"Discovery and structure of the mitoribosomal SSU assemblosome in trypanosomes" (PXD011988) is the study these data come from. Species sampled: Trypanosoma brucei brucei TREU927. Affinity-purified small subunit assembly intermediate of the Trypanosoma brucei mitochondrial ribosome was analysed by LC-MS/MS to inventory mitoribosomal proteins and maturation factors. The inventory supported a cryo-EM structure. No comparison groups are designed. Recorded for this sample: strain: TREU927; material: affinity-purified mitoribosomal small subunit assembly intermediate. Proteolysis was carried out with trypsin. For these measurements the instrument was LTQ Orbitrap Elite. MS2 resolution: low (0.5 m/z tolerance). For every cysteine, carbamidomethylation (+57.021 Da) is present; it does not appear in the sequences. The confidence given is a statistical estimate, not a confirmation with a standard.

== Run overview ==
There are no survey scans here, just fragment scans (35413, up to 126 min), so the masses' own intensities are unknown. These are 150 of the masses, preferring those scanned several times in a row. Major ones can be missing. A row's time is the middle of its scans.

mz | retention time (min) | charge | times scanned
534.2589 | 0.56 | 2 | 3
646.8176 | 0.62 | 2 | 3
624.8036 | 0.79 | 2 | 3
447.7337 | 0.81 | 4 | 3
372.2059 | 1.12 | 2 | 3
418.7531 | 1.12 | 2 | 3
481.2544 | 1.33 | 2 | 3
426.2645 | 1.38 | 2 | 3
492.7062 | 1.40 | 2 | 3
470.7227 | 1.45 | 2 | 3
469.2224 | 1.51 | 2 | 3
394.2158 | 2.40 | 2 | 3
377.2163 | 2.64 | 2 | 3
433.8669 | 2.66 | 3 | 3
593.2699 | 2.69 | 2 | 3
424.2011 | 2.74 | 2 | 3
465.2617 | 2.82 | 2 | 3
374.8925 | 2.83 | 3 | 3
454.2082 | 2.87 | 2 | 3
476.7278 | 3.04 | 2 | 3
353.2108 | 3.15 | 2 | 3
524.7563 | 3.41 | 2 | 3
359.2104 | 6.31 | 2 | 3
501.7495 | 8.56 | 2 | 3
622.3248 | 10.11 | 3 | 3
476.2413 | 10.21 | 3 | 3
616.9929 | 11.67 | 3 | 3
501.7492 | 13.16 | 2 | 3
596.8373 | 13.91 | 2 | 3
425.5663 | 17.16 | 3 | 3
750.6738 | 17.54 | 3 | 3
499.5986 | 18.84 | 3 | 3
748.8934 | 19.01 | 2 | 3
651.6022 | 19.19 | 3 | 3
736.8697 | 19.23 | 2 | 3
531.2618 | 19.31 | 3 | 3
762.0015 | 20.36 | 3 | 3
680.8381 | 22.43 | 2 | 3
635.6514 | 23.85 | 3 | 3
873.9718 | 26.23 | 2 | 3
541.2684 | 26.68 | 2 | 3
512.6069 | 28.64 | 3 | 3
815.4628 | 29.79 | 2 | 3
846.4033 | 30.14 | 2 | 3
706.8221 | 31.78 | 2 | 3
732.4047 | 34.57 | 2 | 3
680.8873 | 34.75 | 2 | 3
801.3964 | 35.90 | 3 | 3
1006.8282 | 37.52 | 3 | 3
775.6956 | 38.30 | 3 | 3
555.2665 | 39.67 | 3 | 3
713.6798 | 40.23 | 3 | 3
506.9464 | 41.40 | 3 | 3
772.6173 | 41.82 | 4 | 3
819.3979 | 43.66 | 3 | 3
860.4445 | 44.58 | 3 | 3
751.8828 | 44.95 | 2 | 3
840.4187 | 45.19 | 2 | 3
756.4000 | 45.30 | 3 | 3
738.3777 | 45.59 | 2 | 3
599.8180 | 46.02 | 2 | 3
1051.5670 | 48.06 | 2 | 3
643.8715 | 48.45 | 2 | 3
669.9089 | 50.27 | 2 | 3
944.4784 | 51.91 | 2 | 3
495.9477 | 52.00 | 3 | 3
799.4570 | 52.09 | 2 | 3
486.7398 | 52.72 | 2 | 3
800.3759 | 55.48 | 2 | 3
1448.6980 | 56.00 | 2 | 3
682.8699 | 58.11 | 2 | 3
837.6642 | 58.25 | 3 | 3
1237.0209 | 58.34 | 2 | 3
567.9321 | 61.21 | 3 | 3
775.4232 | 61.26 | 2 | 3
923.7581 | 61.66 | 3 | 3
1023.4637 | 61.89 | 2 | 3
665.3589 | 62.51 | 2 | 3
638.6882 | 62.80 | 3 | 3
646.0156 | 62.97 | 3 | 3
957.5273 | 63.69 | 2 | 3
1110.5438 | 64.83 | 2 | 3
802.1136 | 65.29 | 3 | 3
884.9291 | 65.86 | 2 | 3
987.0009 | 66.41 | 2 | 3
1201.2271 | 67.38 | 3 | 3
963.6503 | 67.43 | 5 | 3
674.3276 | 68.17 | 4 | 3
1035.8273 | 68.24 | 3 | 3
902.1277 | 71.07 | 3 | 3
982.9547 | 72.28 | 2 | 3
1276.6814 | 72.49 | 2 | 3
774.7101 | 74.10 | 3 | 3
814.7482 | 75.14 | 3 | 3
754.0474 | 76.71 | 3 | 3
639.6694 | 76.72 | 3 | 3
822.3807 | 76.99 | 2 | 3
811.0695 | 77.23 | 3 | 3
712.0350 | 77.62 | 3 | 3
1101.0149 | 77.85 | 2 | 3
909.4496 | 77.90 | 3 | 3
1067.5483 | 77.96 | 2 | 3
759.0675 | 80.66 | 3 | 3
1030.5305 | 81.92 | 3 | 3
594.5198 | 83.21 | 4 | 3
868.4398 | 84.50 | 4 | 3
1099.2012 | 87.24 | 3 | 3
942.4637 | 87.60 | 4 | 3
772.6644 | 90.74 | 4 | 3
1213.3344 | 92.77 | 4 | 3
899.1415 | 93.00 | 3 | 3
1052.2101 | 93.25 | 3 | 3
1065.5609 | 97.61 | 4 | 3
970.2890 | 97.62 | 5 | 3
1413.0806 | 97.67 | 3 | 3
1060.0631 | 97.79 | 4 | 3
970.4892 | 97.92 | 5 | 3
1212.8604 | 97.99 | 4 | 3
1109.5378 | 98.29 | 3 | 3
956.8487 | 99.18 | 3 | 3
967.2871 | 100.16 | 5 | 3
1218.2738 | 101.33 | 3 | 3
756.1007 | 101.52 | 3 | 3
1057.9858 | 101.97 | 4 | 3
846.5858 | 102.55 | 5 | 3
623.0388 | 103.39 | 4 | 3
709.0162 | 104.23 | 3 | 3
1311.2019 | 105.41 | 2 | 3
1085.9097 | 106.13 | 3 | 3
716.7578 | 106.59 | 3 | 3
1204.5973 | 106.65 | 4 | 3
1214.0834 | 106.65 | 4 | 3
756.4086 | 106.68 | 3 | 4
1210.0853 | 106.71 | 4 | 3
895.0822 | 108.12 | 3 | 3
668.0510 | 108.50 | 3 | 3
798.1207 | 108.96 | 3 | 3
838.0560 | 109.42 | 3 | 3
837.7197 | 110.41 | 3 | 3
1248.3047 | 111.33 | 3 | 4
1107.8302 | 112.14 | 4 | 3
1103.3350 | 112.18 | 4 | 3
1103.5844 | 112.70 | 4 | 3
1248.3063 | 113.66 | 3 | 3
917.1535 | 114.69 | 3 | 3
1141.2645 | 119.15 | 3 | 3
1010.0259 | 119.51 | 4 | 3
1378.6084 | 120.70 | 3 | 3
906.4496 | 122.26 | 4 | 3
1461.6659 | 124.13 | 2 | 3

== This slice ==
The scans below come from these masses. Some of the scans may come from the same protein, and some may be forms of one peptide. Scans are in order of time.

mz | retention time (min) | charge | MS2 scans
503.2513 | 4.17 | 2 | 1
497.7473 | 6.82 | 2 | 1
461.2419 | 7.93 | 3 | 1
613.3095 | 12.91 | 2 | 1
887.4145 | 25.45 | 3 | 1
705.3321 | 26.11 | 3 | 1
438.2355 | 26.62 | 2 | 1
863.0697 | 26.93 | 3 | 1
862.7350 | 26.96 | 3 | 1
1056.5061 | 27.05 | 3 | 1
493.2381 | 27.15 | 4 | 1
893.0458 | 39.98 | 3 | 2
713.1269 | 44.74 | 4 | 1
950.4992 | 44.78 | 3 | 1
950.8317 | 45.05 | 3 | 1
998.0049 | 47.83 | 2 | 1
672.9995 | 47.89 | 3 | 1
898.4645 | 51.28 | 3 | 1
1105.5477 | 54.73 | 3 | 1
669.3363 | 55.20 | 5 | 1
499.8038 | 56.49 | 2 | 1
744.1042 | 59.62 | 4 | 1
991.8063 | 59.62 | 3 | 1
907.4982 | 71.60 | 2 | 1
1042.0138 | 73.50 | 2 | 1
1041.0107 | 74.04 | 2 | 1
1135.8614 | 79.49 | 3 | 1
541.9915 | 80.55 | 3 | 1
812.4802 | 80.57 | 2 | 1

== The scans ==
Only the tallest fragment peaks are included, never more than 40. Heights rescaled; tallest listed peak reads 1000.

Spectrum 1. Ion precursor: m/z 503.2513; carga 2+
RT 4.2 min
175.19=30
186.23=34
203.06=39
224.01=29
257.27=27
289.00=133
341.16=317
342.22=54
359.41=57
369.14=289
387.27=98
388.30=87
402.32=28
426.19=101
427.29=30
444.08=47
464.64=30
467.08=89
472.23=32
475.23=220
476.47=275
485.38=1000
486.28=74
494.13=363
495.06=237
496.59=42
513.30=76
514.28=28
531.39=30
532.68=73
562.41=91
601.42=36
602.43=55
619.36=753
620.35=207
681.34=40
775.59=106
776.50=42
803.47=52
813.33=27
Marked peaks: 175.19 y1 | 203.06 a2 | 289.00 y2 | 369.14 b4-H2O | 387.27 b4 | 426.19 b5-H2O | 427.29 b5-H2O iso1 | 444.08 b5 | 475.23 y4 | 494.13 parent-H2O++ | 513.30 b6-H2O | 514.28 b6-H2O iso1 | 531.39 b6 | 562.41 y5 | 601.42 y6-H2O | 602.43 y6-NH3 | 619.36 y6 | 620.35 y6 iso1 | 775.59 y8 | 776.50 y8 iso1 | 803.47 a9 | 813.33 b9-H2O
Best hit: ETGVGSSVNR
Certainty: 99%
Next best: none in contention

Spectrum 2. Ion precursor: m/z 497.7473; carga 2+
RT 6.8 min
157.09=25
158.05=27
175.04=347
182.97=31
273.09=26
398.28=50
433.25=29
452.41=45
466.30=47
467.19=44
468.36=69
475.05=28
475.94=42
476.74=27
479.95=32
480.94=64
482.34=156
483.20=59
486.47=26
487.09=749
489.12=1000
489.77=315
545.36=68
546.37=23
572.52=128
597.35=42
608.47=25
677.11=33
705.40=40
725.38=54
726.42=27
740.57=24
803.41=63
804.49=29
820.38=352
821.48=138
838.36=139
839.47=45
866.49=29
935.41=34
Marked peaks: 157.09 y1-H2O | 158.05 y1-NH3 | 175.04 y1 | 398.28 b3 | 433.25 y3-NH3 | 489.12 parent-H2O++ | 545.36 b4 | 546.37 b4 iso1 | 597.35 y4 | 705.40 b5 | 725.38 y5 | 726.42 y5 iso1 | 803.41 b6-NH3 | 804.49 b6-NH3 iso1 | 820.38 b6 | 821.48 b6 iso1 | 838.36 y6 | 839.47 y6 iso1
Best hit: RLQFCDR
Certainty: 99%
Next best: none in contention

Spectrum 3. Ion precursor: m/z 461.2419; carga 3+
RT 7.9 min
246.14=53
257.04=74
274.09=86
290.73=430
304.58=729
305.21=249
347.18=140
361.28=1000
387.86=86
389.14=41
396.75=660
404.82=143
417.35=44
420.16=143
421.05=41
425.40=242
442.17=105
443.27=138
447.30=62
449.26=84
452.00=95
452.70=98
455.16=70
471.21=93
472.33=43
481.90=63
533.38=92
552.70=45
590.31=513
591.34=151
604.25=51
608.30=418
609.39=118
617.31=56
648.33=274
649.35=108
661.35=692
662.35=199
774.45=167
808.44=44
Marked peaks: 304.58 y8+++ or b5++ | 361.28 b6++ | 387.86 y7++ or b7-H2O++ | 396.75 b7++ | 420.16 y3 | 421.05 y3 iso1 | 425.40 b8++ | 443.27 a4 | 447.30 y8-H2O++ | 471.21 b4 | 481.90 b9++ | 533.38 y4 | 590.31 y5 | 591.34 y5 iso1 | 608.30 b5 | 609.39 b5 iso1 | 661.35 y6 | 662.35 y6 iso1 | 774.45 y7
Best hit: RGQEHLAGIMNR
Certainty: 99%
Next best: none in contention

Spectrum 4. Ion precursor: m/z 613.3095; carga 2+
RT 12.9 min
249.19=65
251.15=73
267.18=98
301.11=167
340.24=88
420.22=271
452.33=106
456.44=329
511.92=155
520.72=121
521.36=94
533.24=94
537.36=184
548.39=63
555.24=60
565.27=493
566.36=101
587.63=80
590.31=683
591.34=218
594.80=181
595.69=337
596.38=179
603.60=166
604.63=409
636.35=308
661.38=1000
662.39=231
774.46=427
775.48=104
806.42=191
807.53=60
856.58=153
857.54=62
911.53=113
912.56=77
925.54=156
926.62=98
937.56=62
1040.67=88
Against scan 3, this peptide measures about 156.10 Da lighter. Shared peaks include that scan's y3, y4, y5, y6 and y7. Moved by the same mass: that scan's b5 to 452.33 (b4 here).
Marked peaks: 420.22 y3 | 452.33 b4 | 456.44 y8++ | 511.92 y9-H2O++ | 520.72 y9++ | 533.24 y4 | 548.39 b5-NH3 | 565.27 b5 | 566.36 b5 iso1 | 590.31 y5 | 591.34 y5 iso1 | 604.63 parent-H2O++ | 636.35 b6 | 661.38 y6 | 662.39 y6 iso1 | 774.46 y7 | 775.48 y7 iso1 | 806.42 b8 | 807.53 b8 iso1 | 911.53 y8 | 912.56 y8 iso1 | 937.56 b9 | 1040.67 y9
Best hit: GQEHLAGIMNR
Certainty: 99%
Next best: none in contention

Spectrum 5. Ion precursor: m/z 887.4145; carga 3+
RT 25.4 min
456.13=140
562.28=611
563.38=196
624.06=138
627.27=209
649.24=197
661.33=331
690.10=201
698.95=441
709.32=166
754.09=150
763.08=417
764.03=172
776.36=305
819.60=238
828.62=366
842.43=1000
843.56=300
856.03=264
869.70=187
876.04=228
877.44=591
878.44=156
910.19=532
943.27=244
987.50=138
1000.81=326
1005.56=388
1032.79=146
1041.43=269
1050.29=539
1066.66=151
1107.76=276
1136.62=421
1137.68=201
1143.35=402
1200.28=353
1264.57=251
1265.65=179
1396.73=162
Marked peaks: 562.28 y5 | 563.38 y5 iso1 | 627.27 b7 | 649.24 b14++ | 661.33 y6 | 698.95 b15++ | 754.09 b16-H2O++ | 763.08 b16++ | 776.36 y7 | 819.60 b17-H2O++ | 828.62 b17++ | 842.43 b10 | 843.56 b10 iso1 | 877.44 y8 | 878.44 y8 iso1 | 910.19 y16++ | 943.27 b19++ | 987.50 y9-H2O | 1000.81 b20++ | 1005.56 y9 | 1050.29 b21++ | 1107.76 b22++ | 1136.62 y10 | 1137.68 y10 iso1 | 1143.35 b23++ | 1200.28 b24++ | 1264.57 y11 | 1265.65 y11 iso1 | 1396.73 b15
Best hit: RGVSVGASGAPDDQVQMQTDVDANSR
Certainty: 99%
Next best: none in contention

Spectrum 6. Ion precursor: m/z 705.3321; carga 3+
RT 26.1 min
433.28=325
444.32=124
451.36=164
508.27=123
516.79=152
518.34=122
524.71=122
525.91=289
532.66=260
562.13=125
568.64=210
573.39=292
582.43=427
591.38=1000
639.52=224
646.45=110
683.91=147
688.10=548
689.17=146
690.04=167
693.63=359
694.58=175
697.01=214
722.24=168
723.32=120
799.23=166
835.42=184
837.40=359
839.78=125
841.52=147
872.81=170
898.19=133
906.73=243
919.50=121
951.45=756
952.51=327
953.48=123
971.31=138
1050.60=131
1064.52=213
Marked peaks: 433.28 y3 | 518.34 b5 | 525.91 b11++ | 573.39 b12-H2O++ | 582.43 b12++ | 639.52 b13++ | 688.10 b14-H2O++ | 697.01 b14++ | 722.24 y5 | 799.23 y14++ | 837.40 y6 | 841.52 b16++ | 919.50 b10-H2O | 951.45 y7 | 1050.60 b11 | 1064.52 y8
Best hit: PLHAVSSGTSLLNDCEEER
Certainty: 90%
Next best: none in contention

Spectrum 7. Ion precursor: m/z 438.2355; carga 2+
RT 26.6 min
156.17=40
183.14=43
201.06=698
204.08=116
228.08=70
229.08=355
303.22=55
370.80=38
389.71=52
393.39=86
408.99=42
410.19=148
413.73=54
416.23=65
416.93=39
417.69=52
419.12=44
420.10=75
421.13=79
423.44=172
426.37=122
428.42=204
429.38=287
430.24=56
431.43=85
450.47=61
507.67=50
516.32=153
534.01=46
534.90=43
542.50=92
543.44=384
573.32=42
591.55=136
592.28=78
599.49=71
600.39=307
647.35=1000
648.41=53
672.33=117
Marked peaks: 201.06 a2 | 204.08 y2 | 229.08 b2 | 303.22 y3 | 429.38 parent-H2O++ | 516.32 y5 | 573.32 b5 | 647.35 y6 | 648.41 y6 iso1 | 672.33 b6
Best hit: DIMNVVGK
Certainty: 55%
Next best: none in contention

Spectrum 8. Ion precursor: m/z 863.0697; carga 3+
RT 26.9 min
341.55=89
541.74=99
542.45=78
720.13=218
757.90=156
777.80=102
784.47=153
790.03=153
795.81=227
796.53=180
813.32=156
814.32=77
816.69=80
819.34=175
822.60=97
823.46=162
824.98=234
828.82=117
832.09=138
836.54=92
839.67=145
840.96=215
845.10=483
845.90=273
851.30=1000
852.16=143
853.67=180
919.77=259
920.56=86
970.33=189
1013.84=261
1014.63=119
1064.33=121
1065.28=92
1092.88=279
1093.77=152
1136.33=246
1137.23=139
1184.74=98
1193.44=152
Marked peaks: 777.80 y13++ | 851.30 y14++ | 970.33 y16++ | 1013.84 y17++ | 1092.88 y19++ | 1184.74 y21-H2O++ | 1193.44 y21++
Best hit: NSNSGTSTHFDIQ(deam)DVDADRLTHR
Certainty: 45%
Next best: NSNSGTSTHFDIQDVDADRLTHR picked at isotope +1, probability 40%
The 1 Da shift has two readings: isotope or deamidation.

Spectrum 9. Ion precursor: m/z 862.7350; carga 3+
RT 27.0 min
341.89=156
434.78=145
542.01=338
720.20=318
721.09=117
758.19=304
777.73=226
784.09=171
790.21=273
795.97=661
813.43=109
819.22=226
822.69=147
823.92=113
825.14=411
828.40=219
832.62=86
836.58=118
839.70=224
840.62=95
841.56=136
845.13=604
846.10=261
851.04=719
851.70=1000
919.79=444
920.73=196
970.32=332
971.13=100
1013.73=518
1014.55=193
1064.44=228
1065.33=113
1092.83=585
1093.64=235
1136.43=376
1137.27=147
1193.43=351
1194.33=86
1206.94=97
Marked peaks: 341.89 y5++ | 434.78 y7++ or b9-H2O++ | 542.01 y9++ | 720.20 y12++ | 777.73 y13++ | 795.97 y21+++ | 825.14 y22+++ | 851.04 y14++ | 919.79 y15++ | 970.32 y16++ | 1013.73 y17++ | 1064.44 y18++ or y9-H2O | 1092.83 y19++ | 1136.43 y20++ | 1193.43 y21++ | 1206.94 b22++
Best hit: NSNSGTSTHFDIQDVDADRLTHR
Certainty: 99%
Next best: none in contention

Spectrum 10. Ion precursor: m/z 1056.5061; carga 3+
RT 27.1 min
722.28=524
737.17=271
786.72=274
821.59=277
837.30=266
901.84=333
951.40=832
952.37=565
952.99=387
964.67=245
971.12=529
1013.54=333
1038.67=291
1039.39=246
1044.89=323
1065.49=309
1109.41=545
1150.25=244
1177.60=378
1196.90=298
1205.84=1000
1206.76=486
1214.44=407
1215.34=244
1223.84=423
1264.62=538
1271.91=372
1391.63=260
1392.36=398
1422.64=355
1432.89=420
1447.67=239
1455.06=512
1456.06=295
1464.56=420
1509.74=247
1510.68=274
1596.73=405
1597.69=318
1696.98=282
Compared with scan 6, this peptide measures about 1053.52 Da heavier. Shared peaks include that scan's y5, y6 and y7. Moved by the same mass, divided by the ion's charge: that scan's b12++ to 1109.41 (b21++ here), b14++ to 1223.84 (b23++ here).
Marked peaks: 722.28 y5 | 737.17 b13++ | 786.72 b14++ | 837.30 y6 | 901.84 b17++ | 951.40 y7 | 952.37 y7 iso1 | 1109.41 b21++ | 1150.25 y21++ | 1177.60 y9 | 1214.44 y22++ | 1223.84 b23++ | 1264.62 y10 | 1271.91 y23++ | 1422.64 y12 | 1432.89 b26++ | 1509.74 y13 | 1510.68 y13 iso1 | 1596.73 y14 | 1597.69 y14 iso1
Best hit: LQQQQDQGKPLHAVSSGTSLLNDCEEER
Certainty: 99%
Next best: none in contention

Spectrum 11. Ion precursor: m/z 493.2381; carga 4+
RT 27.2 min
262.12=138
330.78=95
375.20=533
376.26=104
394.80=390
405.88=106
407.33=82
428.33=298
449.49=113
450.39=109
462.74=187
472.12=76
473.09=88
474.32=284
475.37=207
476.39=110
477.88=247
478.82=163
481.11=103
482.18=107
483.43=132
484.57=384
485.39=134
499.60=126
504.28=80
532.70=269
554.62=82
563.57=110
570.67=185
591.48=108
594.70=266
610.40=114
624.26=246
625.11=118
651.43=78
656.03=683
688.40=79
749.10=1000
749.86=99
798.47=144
Marked peaks: 262.12 y2 | 375.20 y3 | 376.26 y3 iso1 | 474.32 y4 | 656.03 y11++ | 688.40 y6-H2O | 749.10 b14++ | 798.47 b15++
Best hit: SNTAEVGTMLMEMTVLSR
Certainty: 65%
Next best: none in contention

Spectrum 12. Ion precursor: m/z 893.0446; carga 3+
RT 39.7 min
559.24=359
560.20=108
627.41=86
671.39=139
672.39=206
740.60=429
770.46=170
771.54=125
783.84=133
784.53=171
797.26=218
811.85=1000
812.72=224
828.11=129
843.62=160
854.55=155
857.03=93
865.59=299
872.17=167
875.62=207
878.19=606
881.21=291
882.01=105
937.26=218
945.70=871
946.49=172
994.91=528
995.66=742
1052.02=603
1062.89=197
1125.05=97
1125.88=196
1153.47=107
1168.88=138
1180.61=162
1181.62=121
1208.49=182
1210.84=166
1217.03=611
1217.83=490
Marked peaks: 559.24 b5-NH3 | 560.20 b5-NH3 iso1 | 671.39 b6-H2O | 672.39 b6-NH3 | 740.60 y14++ | 770.46 b7-H2O | 783.84 y15++ | 865.59 y16++ | 937.26 y8 | 945.70 y17++ | 994.91 y18++ | 1125.05 y20++ | 1208.49 y11 | 1210.84 y22++
Best hit: QEGNFIVCYSPSSGDVCDSGSFHK
Certainty: 90%
Next best: none in contention

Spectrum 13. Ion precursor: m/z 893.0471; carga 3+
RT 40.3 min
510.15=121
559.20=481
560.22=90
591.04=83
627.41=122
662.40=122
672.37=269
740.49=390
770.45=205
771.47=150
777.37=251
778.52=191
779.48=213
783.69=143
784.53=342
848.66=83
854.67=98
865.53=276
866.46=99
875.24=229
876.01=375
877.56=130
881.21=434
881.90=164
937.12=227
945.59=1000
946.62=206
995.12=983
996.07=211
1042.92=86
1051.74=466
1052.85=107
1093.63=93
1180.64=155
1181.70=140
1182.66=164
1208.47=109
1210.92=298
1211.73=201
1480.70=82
The same precursor as scan 12. The peaks in common include that scan's y11, y14++, y15++, y16++, y17++, y18++ and y22++.
Marked peaks: 559.20 b5-NH3 | 560.22 b5-NH3 iso1 | 662.40 y6 | 672.37 b6-NH3 | 740.49 y14++ | 770.45 b7-H2O | 777.37 y7 | 783.69 y15++ | 865.53 y16++ | 945.59 y17++ | 995.12 y18++ | 1051.74 y19++ | 1093.63 b9-H2O | 1180.64 b10-H2O | 1181.70 b10-H2O iso1 | 1208.47 y11 | 1210.92 y22++
Best hit: QEGNFIVCYSPSSGDVCDSGSFHK
Certainty: 99%
Next best: none in contention

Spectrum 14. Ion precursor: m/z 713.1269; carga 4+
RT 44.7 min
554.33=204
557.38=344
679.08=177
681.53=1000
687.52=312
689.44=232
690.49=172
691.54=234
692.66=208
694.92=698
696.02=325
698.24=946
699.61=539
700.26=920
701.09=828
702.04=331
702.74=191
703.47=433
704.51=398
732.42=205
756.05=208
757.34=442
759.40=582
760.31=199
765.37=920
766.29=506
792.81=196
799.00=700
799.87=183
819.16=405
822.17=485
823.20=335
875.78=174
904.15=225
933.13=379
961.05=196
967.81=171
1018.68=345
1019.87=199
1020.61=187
Marked peaks: 557.38 y4 | 757.34 y6 | 765.37 b22+++ | 819.16 y13++ | 875.78 y14++ | 933.13 y15++
Best hit: RLVAGVGGTSSDINMQQHQLTVPWVR
Certainty: 90%
Next best: none in contention

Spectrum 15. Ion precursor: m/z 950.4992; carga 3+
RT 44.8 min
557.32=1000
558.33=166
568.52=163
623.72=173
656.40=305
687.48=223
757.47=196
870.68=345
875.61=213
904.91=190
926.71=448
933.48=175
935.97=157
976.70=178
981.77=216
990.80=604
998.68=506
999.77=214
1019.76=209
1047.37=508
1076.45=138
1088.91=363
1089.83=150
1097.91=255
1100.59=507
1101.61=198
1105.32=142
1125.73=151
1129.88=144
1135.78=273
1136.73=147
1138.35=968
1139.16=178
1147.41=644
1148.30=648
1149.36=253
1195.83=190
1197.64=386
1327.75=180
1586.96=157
The same neutral mass as scan 14, in a different charge state and at about the same time. Recurring here: that scan's y4, y6, y14++ and y15++.
Marked peaks: 557.32 y4 | 558.33 y4 iso1 | 568.52 y9++ or a6 | 656.40 y5 | 757.47 y6 | 870.68 y7 | 875.61 y14++ | 926.71 b18++ | 933.48 y15++ | 976.70 y16++ | 990.80 b19++ | 998.68 y8 | 999.77 y8 iso1 | 1047.37 b20++ | 1097.91 b21++ | 1100.59 b12 | 1101.61 b12 iso1 | 1135.78 y9 | 1136.73 y9 iso1 | 1138.35 b22-H2O++ | 1147.41 b22++ | 1195.83 b23++ | 1327.75 b14 | 1586.96 b16
Best hit: RLVAGVGGTSSDINMQQHQLTVPWVR
Certainty: 99%
Next best: none in contention

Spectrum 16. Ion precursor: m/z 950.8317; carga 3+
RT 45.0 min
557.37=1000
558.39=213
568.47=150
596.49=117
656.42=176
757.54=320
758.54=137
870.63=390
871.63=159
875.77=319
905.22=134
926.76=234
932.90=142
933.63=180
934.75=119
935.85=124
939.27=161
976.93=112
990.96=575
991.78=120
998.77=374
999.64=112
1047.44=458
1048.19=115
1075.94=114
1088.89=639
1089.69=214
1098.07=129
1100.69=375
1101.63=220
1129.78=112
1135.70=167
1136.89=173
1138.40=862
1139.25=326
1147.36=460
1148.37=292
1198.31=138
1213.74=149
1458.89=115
Marked peaks: 557.37 y4 | 558.39 y4 iso1 | 568.47 a6 or y9++ | 596.49 b6 | 656.42 y5 | 757.54 y6 | 758.54 y6 iso1 | 870.63 y7 | 871.63 y7 iso1 | 875.77 y14++ | 933.63 y15++ | 976.93 y16++ | 990.96 b19++ | 998.77 y8 | 999.64 y8 iso1 | 1047.44 b20++ | 1098.07 b21++ | 1100.69 b12 | 1101.63 b12 iso1 | 1135.70 y9 | 1213.74 b13 | 1458.89 b15
Best hit: RLVAGVGGTSSDINMQQ(deam)HQLTVPWVR
Certainty: 30%
Next best: RLVAGVGGTSSDINMQ(deam)QHQLTVPWVR, probability 25%; RLVAGVGGTSSDIN(deam)MQQHQLTVPWVR, probability 20%
These differ only in where the modification sits.

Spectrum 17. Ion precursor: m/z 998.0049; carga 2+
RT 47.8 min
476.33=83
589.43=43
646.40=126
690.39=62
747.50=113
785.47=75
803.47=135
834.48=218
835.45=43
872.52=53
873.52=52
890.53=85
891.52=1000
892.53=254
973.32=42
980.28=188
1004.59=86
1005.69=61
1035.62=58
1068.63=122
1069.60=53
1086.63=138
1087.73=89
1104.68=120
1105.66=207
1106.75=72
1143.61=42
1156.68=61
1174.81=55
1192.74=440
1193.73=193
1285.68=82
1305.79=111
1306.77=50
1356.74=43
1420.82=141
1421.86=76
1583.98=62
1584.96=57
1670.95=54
Marked peaks: 476.33 y4 | 589.43 y5 | 646.40 y6 | 690.39 b7 | 747.50 y7 | 785.47 b8-H2O | 803.47 b8 | 834.48 y8 | 835.45 y8 iso1 | 872.52 b9-H2O | 890.53 b9 | 891.52 y9 | 892.53 y9 iso1 | 1004.59 y10 | 1005.69 y10 iso1 | 1086.63 b11-H2O | 1087.73 b11-H2O iso1 | 1104.68 b11 | 1105.66 y11 | 1106.75 y11 iso1 | 1143.61 b12-H2O | 1174.81 y12-H2O | 1192.74 y12 | 1193.73 y12 iso1 | 1305.79 y13 | 1306.77 y13 iso1 | 1420.82 y14 | 1421.86 y14 iso1 | 1583.98 y15 | 1584.96 y15 iso1 | 1670.95 y16
Best hit: GPVASYDISTLGSTGLTAER
Certainty: 99%
Next best: none in contention

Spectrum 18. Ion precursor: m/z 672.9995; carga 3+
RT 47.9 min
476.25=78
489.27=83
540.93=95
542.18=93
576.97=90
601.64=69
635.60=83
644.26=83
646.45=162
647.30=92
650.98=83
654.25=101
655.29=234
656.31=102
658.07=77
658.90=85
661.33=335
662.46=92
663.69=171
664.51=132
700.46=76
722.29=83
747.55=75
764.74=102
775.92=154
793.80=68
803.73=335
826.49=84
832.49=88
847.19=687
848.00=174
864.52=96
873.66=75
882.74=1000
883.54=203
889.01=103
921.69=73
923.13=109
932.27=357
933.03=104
Marked peaks: 476.25 y4 | 646.45 y6 | 747.55 y7 | 803.73 y15++ | 847.19 y16++ | 882.74 y17++ | 932.27 y18++
Best hit: GPVASYDISTLGSTGLTAER, carrying a sodium ion in place of a proton (+21.982 Da) at an undetermined site
Certainty: 40%
Next best: none in contention

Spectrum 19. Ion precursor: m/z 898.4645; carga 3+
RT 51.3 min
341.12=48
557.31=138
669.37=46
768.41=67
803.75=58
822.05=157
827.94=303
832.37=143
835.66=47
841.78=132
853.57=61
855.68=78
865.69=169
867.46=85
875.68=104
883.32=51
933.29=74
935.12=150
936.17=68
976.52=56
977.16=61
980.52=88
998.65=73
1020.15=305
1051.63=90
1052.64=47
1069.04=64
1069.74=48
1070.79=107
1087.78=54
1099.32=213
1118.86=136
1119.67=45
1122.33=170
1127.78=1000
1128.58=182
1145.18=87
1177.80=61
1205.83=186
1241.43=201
Relative to scan 15, the neutral mass is about 156.10 Da lighter. Shared peaks include that scan's y4, y8, y14++, y15++ and y16++. Moved by the same mass, divided by the ion's charge: scan 15's b22++ to 1069.04 (b21++ here).
Marked peaks: 341.12 b4 | 557.31 y4 | 827.94 y23+++ | 853.57 y7-NH3 | 875.68 y14++ | 933.29 y15++ | 976.52 y16++ | 980.52 y8-H2O | 998.65 y8 | 1020.15 y17++ | 1069.04 b21++ | 1070.79 y18++ | 1099.32 y19++ | 1127.78 y20++ | 1205.83 y22++ | 1241.43 y23++
Best hit: LVAGVGGTSSDINMQQHQLTVPWVR
Certainty: 99%
Next best: none in contention

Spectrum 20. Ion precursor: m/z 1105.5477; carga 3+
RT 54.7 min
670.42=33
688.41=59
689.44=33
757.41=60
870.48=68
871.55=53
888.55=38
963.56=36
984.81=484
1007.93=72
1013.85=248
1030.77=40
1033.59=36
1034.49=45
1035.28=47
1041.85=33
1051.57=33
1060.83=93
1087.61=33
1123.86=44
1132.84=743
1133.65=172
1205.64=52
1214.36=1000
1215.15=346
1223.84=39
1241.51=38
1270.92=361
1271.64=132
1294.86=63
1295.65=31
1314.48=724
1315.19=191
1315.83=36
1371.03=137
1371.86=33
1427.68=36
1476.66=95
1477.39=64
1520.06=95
Marked peaks: 670.42 b6-H2O | 688.41 b6 | 757.41 b7-H2O | 888.55 b8 | 963.56 y9 | 984.81 y29+++ | 1013.85 y30+++ | 1033.59 b9-H2O | 1051.57 b9 | 1132.84 y23++ | 1214.36 y24++ | 1270.92 y25++ | 1314.48 y26++ | 1371.03 y27++ | 1427.68 y28++ | 1476.66 y29++ | 1520.06 y30++
Best hit: LYSPNLSIYPVTGSGMVASTAIEGNSEGDRTK
Certainty: 90%
Next best: none in contention

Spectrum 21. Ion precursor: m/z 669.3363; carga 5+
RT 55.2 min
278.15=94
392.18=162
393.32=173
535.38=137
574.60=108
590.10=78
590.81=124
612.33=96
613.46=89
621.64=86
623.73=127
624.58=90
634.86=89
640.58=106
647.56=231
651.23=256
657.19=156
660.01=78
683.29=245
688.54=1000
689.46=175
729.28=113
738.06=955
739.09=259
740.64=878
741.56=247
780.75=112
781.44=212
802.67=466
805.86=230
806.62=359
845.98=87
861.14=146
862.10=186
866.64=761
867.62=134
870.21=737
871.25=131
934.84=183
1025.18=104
Marked peaks: 590.81 y10++ | 623.73 b10++ or y16+++ | 647.56 y11++ | 660.01 b16+++ | 688.54 b11++ | 738.06 b12++ | 740.64 y13++ | 802.67 b13++ | 805.86 y14++ | 861.14 y15-H2O++ | 866.64 b14++ | 870.21 y15++ | 934.84 y16++ | 1025.18 b17++
Best hit: IVREDYHTMTEVEQMDAIVLNEQLHTVK picked at isotope +1
Certainty: 85%
Next best: none in contention

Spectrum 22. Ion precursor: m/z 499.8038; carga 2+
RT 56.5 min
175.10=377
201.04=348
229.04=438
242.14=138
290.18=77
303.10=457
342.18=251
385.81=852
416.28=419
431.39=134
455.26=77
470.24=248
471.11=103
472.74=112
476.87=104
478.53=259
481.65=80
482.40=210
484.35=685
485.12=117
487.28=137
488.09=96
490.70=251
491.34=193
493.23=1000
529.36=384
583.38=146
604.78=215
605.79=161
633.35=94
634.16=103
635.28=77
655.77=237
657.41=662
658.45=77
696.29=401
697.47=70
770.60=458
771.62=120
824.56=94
Marked peaks: 175.10 y1 | 201.04 a2 | 229.04 b2 | 303.10 y2 | 342.18 b3 | 385.81 y6++ | 416.28 y3 | 470.24 b4 | 471.11 b4 iso1 | 490.70 parent-H2O++ | 529.36 y4 | 583.38 b5 | 657.41 y5 | 658.45 y5 iso1 | 696.29 b6 | 697.47 b6 iso1 | 770.60 y6 | 771.62 y6 iso1 | 824.56 b7
Best hit: DILQLLQR
Certainty: 99%
Next best: none in contention

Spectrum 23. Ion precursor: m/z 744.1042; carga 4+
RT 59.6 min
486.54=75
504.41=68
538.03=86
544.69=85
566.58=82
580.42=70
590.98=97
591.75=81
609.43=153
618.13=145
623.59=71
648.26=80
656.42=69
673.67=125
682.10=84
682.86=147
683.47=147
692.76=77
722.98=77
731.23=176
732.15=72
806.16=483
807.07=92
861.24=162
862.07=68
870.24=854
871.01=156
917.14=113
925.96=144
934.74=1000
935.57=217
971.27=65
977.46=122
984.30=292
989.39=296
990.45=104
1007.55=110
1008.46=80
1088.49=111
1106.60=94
Marked peaks: 504.41 b8++ | 590.98 y10++ | 623.59 y16+++ | 656.42 y17+++ | 682.86 y12++ | 806.16 y14++ | 870.24 y15++ | 934.74 y16++ | 984.30 y17++ | 989.39 b8-H2O | 990.45 b8-H2O iso1 | 1007.55 b8 | 1008.46 b8 iso1 | 1088.49 b9-H2O | 1106.60 b9
Best hit: EDYHTMTEVEQMDAIVLNEQLHTVK
Certainty: 90%
Next best: none in contention

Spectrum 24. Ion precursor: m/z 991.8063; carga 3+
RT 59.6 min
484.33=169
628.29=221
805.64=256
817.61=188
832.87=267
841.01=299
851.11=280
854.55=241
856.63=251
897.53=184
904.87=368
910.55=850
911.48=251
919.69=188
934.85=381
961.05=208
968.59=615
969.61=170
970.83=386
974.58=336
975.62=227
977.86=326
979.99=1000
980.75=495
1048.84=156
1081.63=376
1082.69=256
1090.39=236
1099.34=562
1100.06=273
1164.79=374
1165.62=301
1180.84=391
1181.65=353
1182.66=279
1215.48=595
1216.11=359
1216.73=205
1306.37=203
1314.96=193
Marked peaks: 484.33 y4 | 628.29 b5-H2O | 805.64 b13++ | 841.01 b14++ | 854.55 y7 | 897.53 b15++ | 910.55 y23+++ or b23+++ | 934.85 y16++ | 968.59 y8 | 969.61 y8 iso1 | 1048.84 y18++ | 1081.63 y9 | 1082.69 y9 iso1 | 1099.34 y19++ | 1164.79 y20++ | 1180.84 y10 | 1181.65 y10 iso1 | 1215.48 y21++
Best hit: EDYHTMTEVEQMDAIVLNEQLHTVK
Certainty: 99%
Next best: none in contention

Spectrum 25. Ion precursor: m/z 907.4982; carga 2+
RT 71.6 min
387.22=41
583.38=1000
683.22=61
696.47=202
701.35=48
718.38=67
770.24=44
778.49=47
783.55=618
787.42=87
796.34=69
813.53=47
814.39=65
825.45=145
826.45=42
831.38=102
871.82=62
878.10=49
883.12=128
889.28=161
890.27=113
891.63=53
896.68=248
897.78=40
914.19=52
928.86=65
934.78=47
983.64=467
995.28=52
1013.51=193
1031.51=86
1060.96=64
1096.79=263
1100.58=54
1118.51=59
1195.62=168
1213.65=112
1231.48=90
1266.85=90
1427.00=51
Marked peaks: 387.22 y3 | 583.38 y5 | 696.47 y6 | 701.35 b7-NH3 | 718.38 b7 | 783.55 y7 | 813.53 b8-H2O | 814.39 b8-NH3 | 831.38 b8 | 896.68 y8 | 897.78 y8 iso1 | 983.64 y9 | 1013.51 b10-H2O | 1031.51 b10 | 1096.79 y10 | 1100.58 b11-H2O | 1118.51 b11 | 1213.65 b12-H2O | 1231.48 b12 | 1266.85 y12 | 1427.00 y13
Best hit: SNDACGLLSISIPVIVR
Certainty: 99%
Next best: none in contention

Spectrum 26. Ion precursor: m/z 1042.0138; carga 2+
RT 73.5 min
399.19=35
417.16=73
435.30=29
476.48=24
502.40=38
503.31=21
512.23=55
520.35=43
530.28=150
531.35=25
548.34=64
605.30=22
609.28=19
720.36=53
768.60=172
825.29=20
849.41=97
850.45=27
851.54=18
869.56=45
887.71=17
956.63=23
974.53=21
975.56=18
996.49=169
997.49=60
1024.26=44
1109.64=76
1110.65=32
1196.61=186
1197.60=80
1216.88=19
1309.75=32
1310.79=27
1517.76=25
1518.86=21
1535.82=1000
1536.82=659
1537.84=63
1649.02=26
Marked peaks: 417.16 b4-H2O | 435.30 b4 | 476.48 y4 | 520.35 a5 | 530.28 b5-H2O | 548.34 b5 | 605.30 y5 | 720.36 y6 | 768.60 y13++ | 849.41 y7 | 850.45 y7 iso1 | 869.56 b8-H2O | 956.63 b9-H2O | 974.53 b9 | 996.49 y8 | 997.49 y8 iso1 | 1109.64 y9 | 1110.65 y9 iso1 | 1196.61 y10 | 1197.60 y10 iso1 | 1309.75 y11 | 1310.79 y11 iso1 | 1517.76 y13-H2O | 1535.82 y13 | 1536.82 y13 iso1
Best hit: FISSIPELSLFEDETEAR
Certainty: 99%
Next best: none in contention

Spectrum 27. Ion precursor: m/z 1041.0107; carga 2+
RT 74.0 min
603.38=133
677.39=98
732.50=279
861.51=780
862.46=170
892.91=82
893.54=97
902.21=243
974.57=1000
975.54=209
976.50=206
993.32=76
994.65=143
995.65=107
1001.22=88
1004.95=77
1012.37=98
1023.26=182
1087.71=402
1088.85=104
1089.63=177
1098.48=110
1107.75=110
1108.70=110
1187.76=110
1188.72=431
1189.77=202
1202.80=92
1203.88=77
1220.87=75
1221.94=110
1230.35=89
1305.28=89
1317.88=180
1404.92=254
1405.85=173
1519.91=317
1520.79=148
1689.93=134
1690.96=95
Marked peaks: 603.38 y5 | 677.39 b6 | 732.50 y6 | 861.51 y7 | 862.46 y7 iso1 | 893.54 b8 | 902.21 y16++ | 974.57 y8 | 975.54 y8 iso1 | 994.65 b9 | 995.65 b9 iso1 | 1087.71 y9 | 1088.85 y9 iso1 | 1089.63 b10-H2O | 1107.75 b10 | 1188.72 y10 | 1189.77 y10 iso1 | 1202.80 b11-H2O | 1203.88 b11-H2O iso1 | 1220.87 b11 | 1317.88 y11 | 1404.92 y12 | 1405.85 y12 iso1 | 1519.91 y13 | 1520.79 y13 iso1 | 1689.93 y15 | 1690.96 y15 iso1
Best hit: MFLGLDSETLLEEDEALR
Certainty: 99%
Next best: none in contention

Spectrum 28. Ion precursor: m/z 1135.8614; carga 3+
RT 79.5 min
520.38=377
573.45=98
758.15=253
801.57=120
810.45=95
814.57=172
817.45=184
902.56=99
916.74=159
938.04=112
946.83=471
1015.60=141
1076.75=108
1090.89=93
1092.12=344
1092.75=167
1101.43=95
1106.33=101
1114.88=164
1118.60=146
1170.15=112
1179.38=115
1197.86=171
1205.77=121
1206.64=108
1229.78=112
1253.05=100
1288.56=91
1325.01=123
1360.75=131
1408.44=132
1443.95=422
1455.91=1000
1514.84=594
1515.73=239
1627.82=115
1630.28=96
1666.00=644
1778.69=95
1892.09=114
Marked peaks: 520.38 y4 | 573.45 y5-H2O | 758.15 y12++ or b8 | 814.57 y13++ | 902.56 b10 | 946.83 b20++ | 1092.12 y19++ | 1118.60 b12-H2O | 1170.15 y21-H2O++ | 1179.38 y21++ | 1197.86 b24++ | 1253.05 y22++ or b25-H2O++ | 1288.56 y10 | 1325.01 y24++ | 1408.44 b27++ | 1443.95 b28++ | 1514.84 y12 | 1515.73 y12 iso1 | 1627.82 y13 | 1630.28 b31++ | 1778.69 b19 | 1892.09 b20
Best hit: ANN(deam)GDLTAGSFSSPASSVNLPEEFEEYAPLYK
Certainty: 50%
Next best: ANNGDLTAGSFSSPASSVN(deam)LPEEFEEYAPLYK, probability 15%; AN(deam)NGDLTAGSFSSPASSVNLPEEFEEYAPLYK, probability 10%
These differ only in where the modification sits.

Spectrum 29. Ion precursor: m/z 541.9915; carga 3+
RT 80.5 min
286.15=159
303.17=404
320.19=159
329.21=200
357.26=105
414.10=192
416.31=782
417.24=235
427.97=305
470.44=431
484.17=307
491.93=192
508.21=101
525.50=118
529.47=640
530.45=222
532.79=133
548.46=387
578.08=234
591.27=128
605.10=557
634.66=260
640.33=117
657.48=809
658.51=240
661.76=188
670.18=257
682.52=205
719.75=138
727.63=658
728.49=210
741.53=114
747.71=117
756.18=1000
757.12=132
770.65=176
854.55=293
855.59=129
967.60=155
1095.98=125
Against scan 22, the neutral mass is about 625.36 Da heavier. The peaks in common include scan 22's y2, y3, y4, y5 and y6. Moved by the same mass: that scan's b2 to 854.55 (b8 here), b3 to 967.60 (b9 here).
Marked peaks: 286.15 b3 | 303.17 y2 | 329.21 a4 or y5++ | 357.26 b4 | 416.31 y3 | 417.24 y3 iso1 | 427.97 b8++ | 470.44 b5 | 484.17 b9++ | 529.47 y4 | 530.45 y4 iso1 | 548.46 b10++ | 578.08 y9++ | 605.10 b11++ | 634.66 y10++ | 657.48 y5 | 658.51 y5 iso1 | 661.76 b12++ | 670.18 y11++ | 727.63 y12++ | 741.53 b7 | 756.18 y13++ | 770.65 y6 | 854.55 b8 | 855.59 b8 iso1 | 967.60 b9
Best hit: IGDAIRDILQLLQR
Certainty: 99%
Next best: none in contention

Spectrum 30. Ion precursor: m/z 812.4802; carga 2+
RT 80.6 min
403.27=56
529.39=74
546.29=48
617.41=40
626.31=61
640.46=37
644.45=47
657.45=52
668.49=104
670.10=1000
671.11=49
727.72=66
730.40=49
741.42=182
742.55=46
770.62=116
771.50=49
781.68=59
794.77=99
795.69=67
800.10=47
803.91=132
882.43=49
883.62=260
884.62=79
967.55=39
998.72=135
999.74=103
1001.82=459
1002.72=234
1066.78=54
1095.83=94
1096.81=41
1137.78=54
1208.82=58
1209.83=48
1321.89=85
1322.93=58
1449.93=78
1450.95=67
The same neutral mass as scan 29, in a different charge state and at about the same time. The peaks in common include scan 29's b7, b9, y4, y5, y6, y11++ and y12++.
Marked peaks: 529.39 y4 | 626.31 b6 | 640.46 y5-NH3 | 657.45 y5 | 670.10 y11++ | 727.72 y12++ | 741.42 b7 | 742.55 b7 iso1 | 770.62 y6 | 771.50 y6 iso1 | 883.62 y7 | 884.62 y7 iso1 | 967.55 b9 | 998.72 y8 | 999.74 y8 iso1 | 1095.83 b10 | 1096.81 b10 iso1 | 1137.78 y9-NH3 | 1208.82 b11 | 1209.83 b11 iso1 | 1321.89 b12 | 1322.93 b12 iso1 | 1449.93 b13 | 1450.95 b13 iso1
Best hit: IGDAIRDILQLLQR
Certainty: 99%
Next best: none in contention

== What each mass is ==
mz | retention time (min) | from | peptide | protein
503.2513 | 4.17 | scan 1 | ETGVGSSVNR | Uncharacterized protein (Q386T7)
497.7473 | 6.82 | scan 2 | RLQFCDR | Uncharacterized protein (Q386T7)
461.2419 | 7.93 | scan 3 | RGQEHLAGIMNR | Uncharacterized protein (Q386T7)
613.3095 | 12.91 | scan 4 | GQEHLAGIMNR | Uncharacterized protein (Q386T7)
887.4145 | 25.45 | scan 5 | RGVSVGASGAPDDQVQMQTDVDANSR | Uncharacterized protein (Q386T7)
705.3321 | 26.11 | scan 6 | PLHAVSSGTSLLNDCEEER | Uncharacterized protein (Q386T7)
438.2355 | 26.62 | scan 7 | DIMNVVGK (uncertain) | Tb05.3C6.540, if the peptide is right
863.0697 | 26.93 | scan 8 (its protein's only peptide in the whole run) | NSNSGTSTHFDIQ(deam)DVDADRLTHR (uncertain) | Tb06.28P18.600 (rests on one peptide)
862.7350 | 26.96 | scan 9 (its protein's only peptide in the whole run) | NSNSGTSTHFDIQDVDADRLTHR | Tb06.28P18.600 (rests on one peptide)
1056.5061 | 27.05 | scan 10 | LQQQQDQGKPLHAVSSGTSLLNDCEEER | Uncharacterized protein (Q386T7)
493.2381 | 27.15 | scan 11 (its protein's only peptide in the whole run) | SNTAEVGTMLMEMTVLSR (uncertain) | Tb08.28F14.320, if the peptide is right (rests on one peptide)
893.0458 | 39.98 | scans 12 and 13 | QEGNFIVCYSPSSGDVCDSGSFHK | Tb05.3C6.540
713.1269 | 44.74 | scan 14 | RLVAGVGGTSSDINMQQHQLTVPWVR | Tb05.3C6.540
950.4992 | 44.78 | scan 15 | RLVAGVGGTSSDINMQQHQLTVPWVR | Tb05.3C6.540
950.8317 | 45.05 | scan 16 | RLVAGVGGTSSDINMQQ(deam)HQLTVPWVR (only a guess) | Tb05.3C6.540, if the peptide is right
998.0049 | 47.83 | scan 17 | GPVASYDISTLGSTGLTAER | Uncharacterized protein (Q386T7)
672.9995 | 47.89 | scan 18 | GPVASYDISTLGSTGLTAER, carrying a sodium ion in place of a proton (+21.982 Da) at an undetermined site (only a guess) | Uncharacterized protein (Q386T7), if the peptide is right
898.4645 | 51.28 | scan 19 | LVAGVGGTSSDINMQQHQLTVPWVR | Tb05.3C6.540
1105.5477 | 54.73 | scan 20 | LYSPNLSIYPVTGSGMVASTAIEGNSEGDRTK | Tb05.3C6.540
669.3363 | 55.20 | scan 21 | IVREDYHTMTEVEQMDAIVLNEQLHTVK picked at isotope +1 | Uncharacterized protein (Q386T7)
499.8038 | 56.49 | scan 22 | DILQLLQR | Uncharacterized protein (Q386T7)
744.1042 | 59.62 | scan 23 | EDYHTMTEVEQMDAIVLNEQLHTVK | Uncharacterized protein (Q386T7)
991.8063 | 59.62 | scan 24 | EDYHTMTEVEQMDAIVLNEQLHTVK | Uncharacterized protein (Q386T7)
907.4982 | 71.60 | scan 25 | SNDACGLLSISIPVIVR | Tb05.3C6.540
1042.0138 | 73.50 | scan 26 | FISSIPELSLFEDETEAR | Uncharacterized protein (Q386T7)
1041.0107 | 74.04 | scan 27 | MFLGLDSETLLEEDEALR | Uncharacterized protein (Q386T7)
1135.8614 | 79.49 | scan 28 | ANN(deam)GDLTAGSFSSPASSVNLPEEFEEYAPLYK (only a guess) | Uncharacterized protein (Q386T7), if the peptide is right
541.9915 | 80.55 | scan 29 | IGDAIRDILQLLQR | Uncharacterized protein (Q386T7)
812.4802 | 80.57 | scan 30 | IGDAIRDILQLLQR | Uncharacterized protein (Q386T7)

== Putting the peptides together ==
- Scans 1, 2, 3, 4, 5, 6, 10, 17, 21, 22, 23, 24, 26, 27, 29 and 30: 14 peptides of Uncharacterized protein (Tb11.18.0007, Q386T7). These scans cover residues 48-59, 62-87, 100-106, 156-173, 201-246, 300-319, 329-356 and 362-385 of its 400 residues. Scans 18 and 28 may belong here too.
- Scans 12, 13, 14, 15, 19, 20 and 25: 5 peptides of SAM-dependent MTase RsmB/NOP-type domain-containing protein (Tb05.3C6.540, Q582C3). These scans cover residues 749-774, 783-823 and 897-928 of its 935 residues. Scans 7 and 16 may belong here too.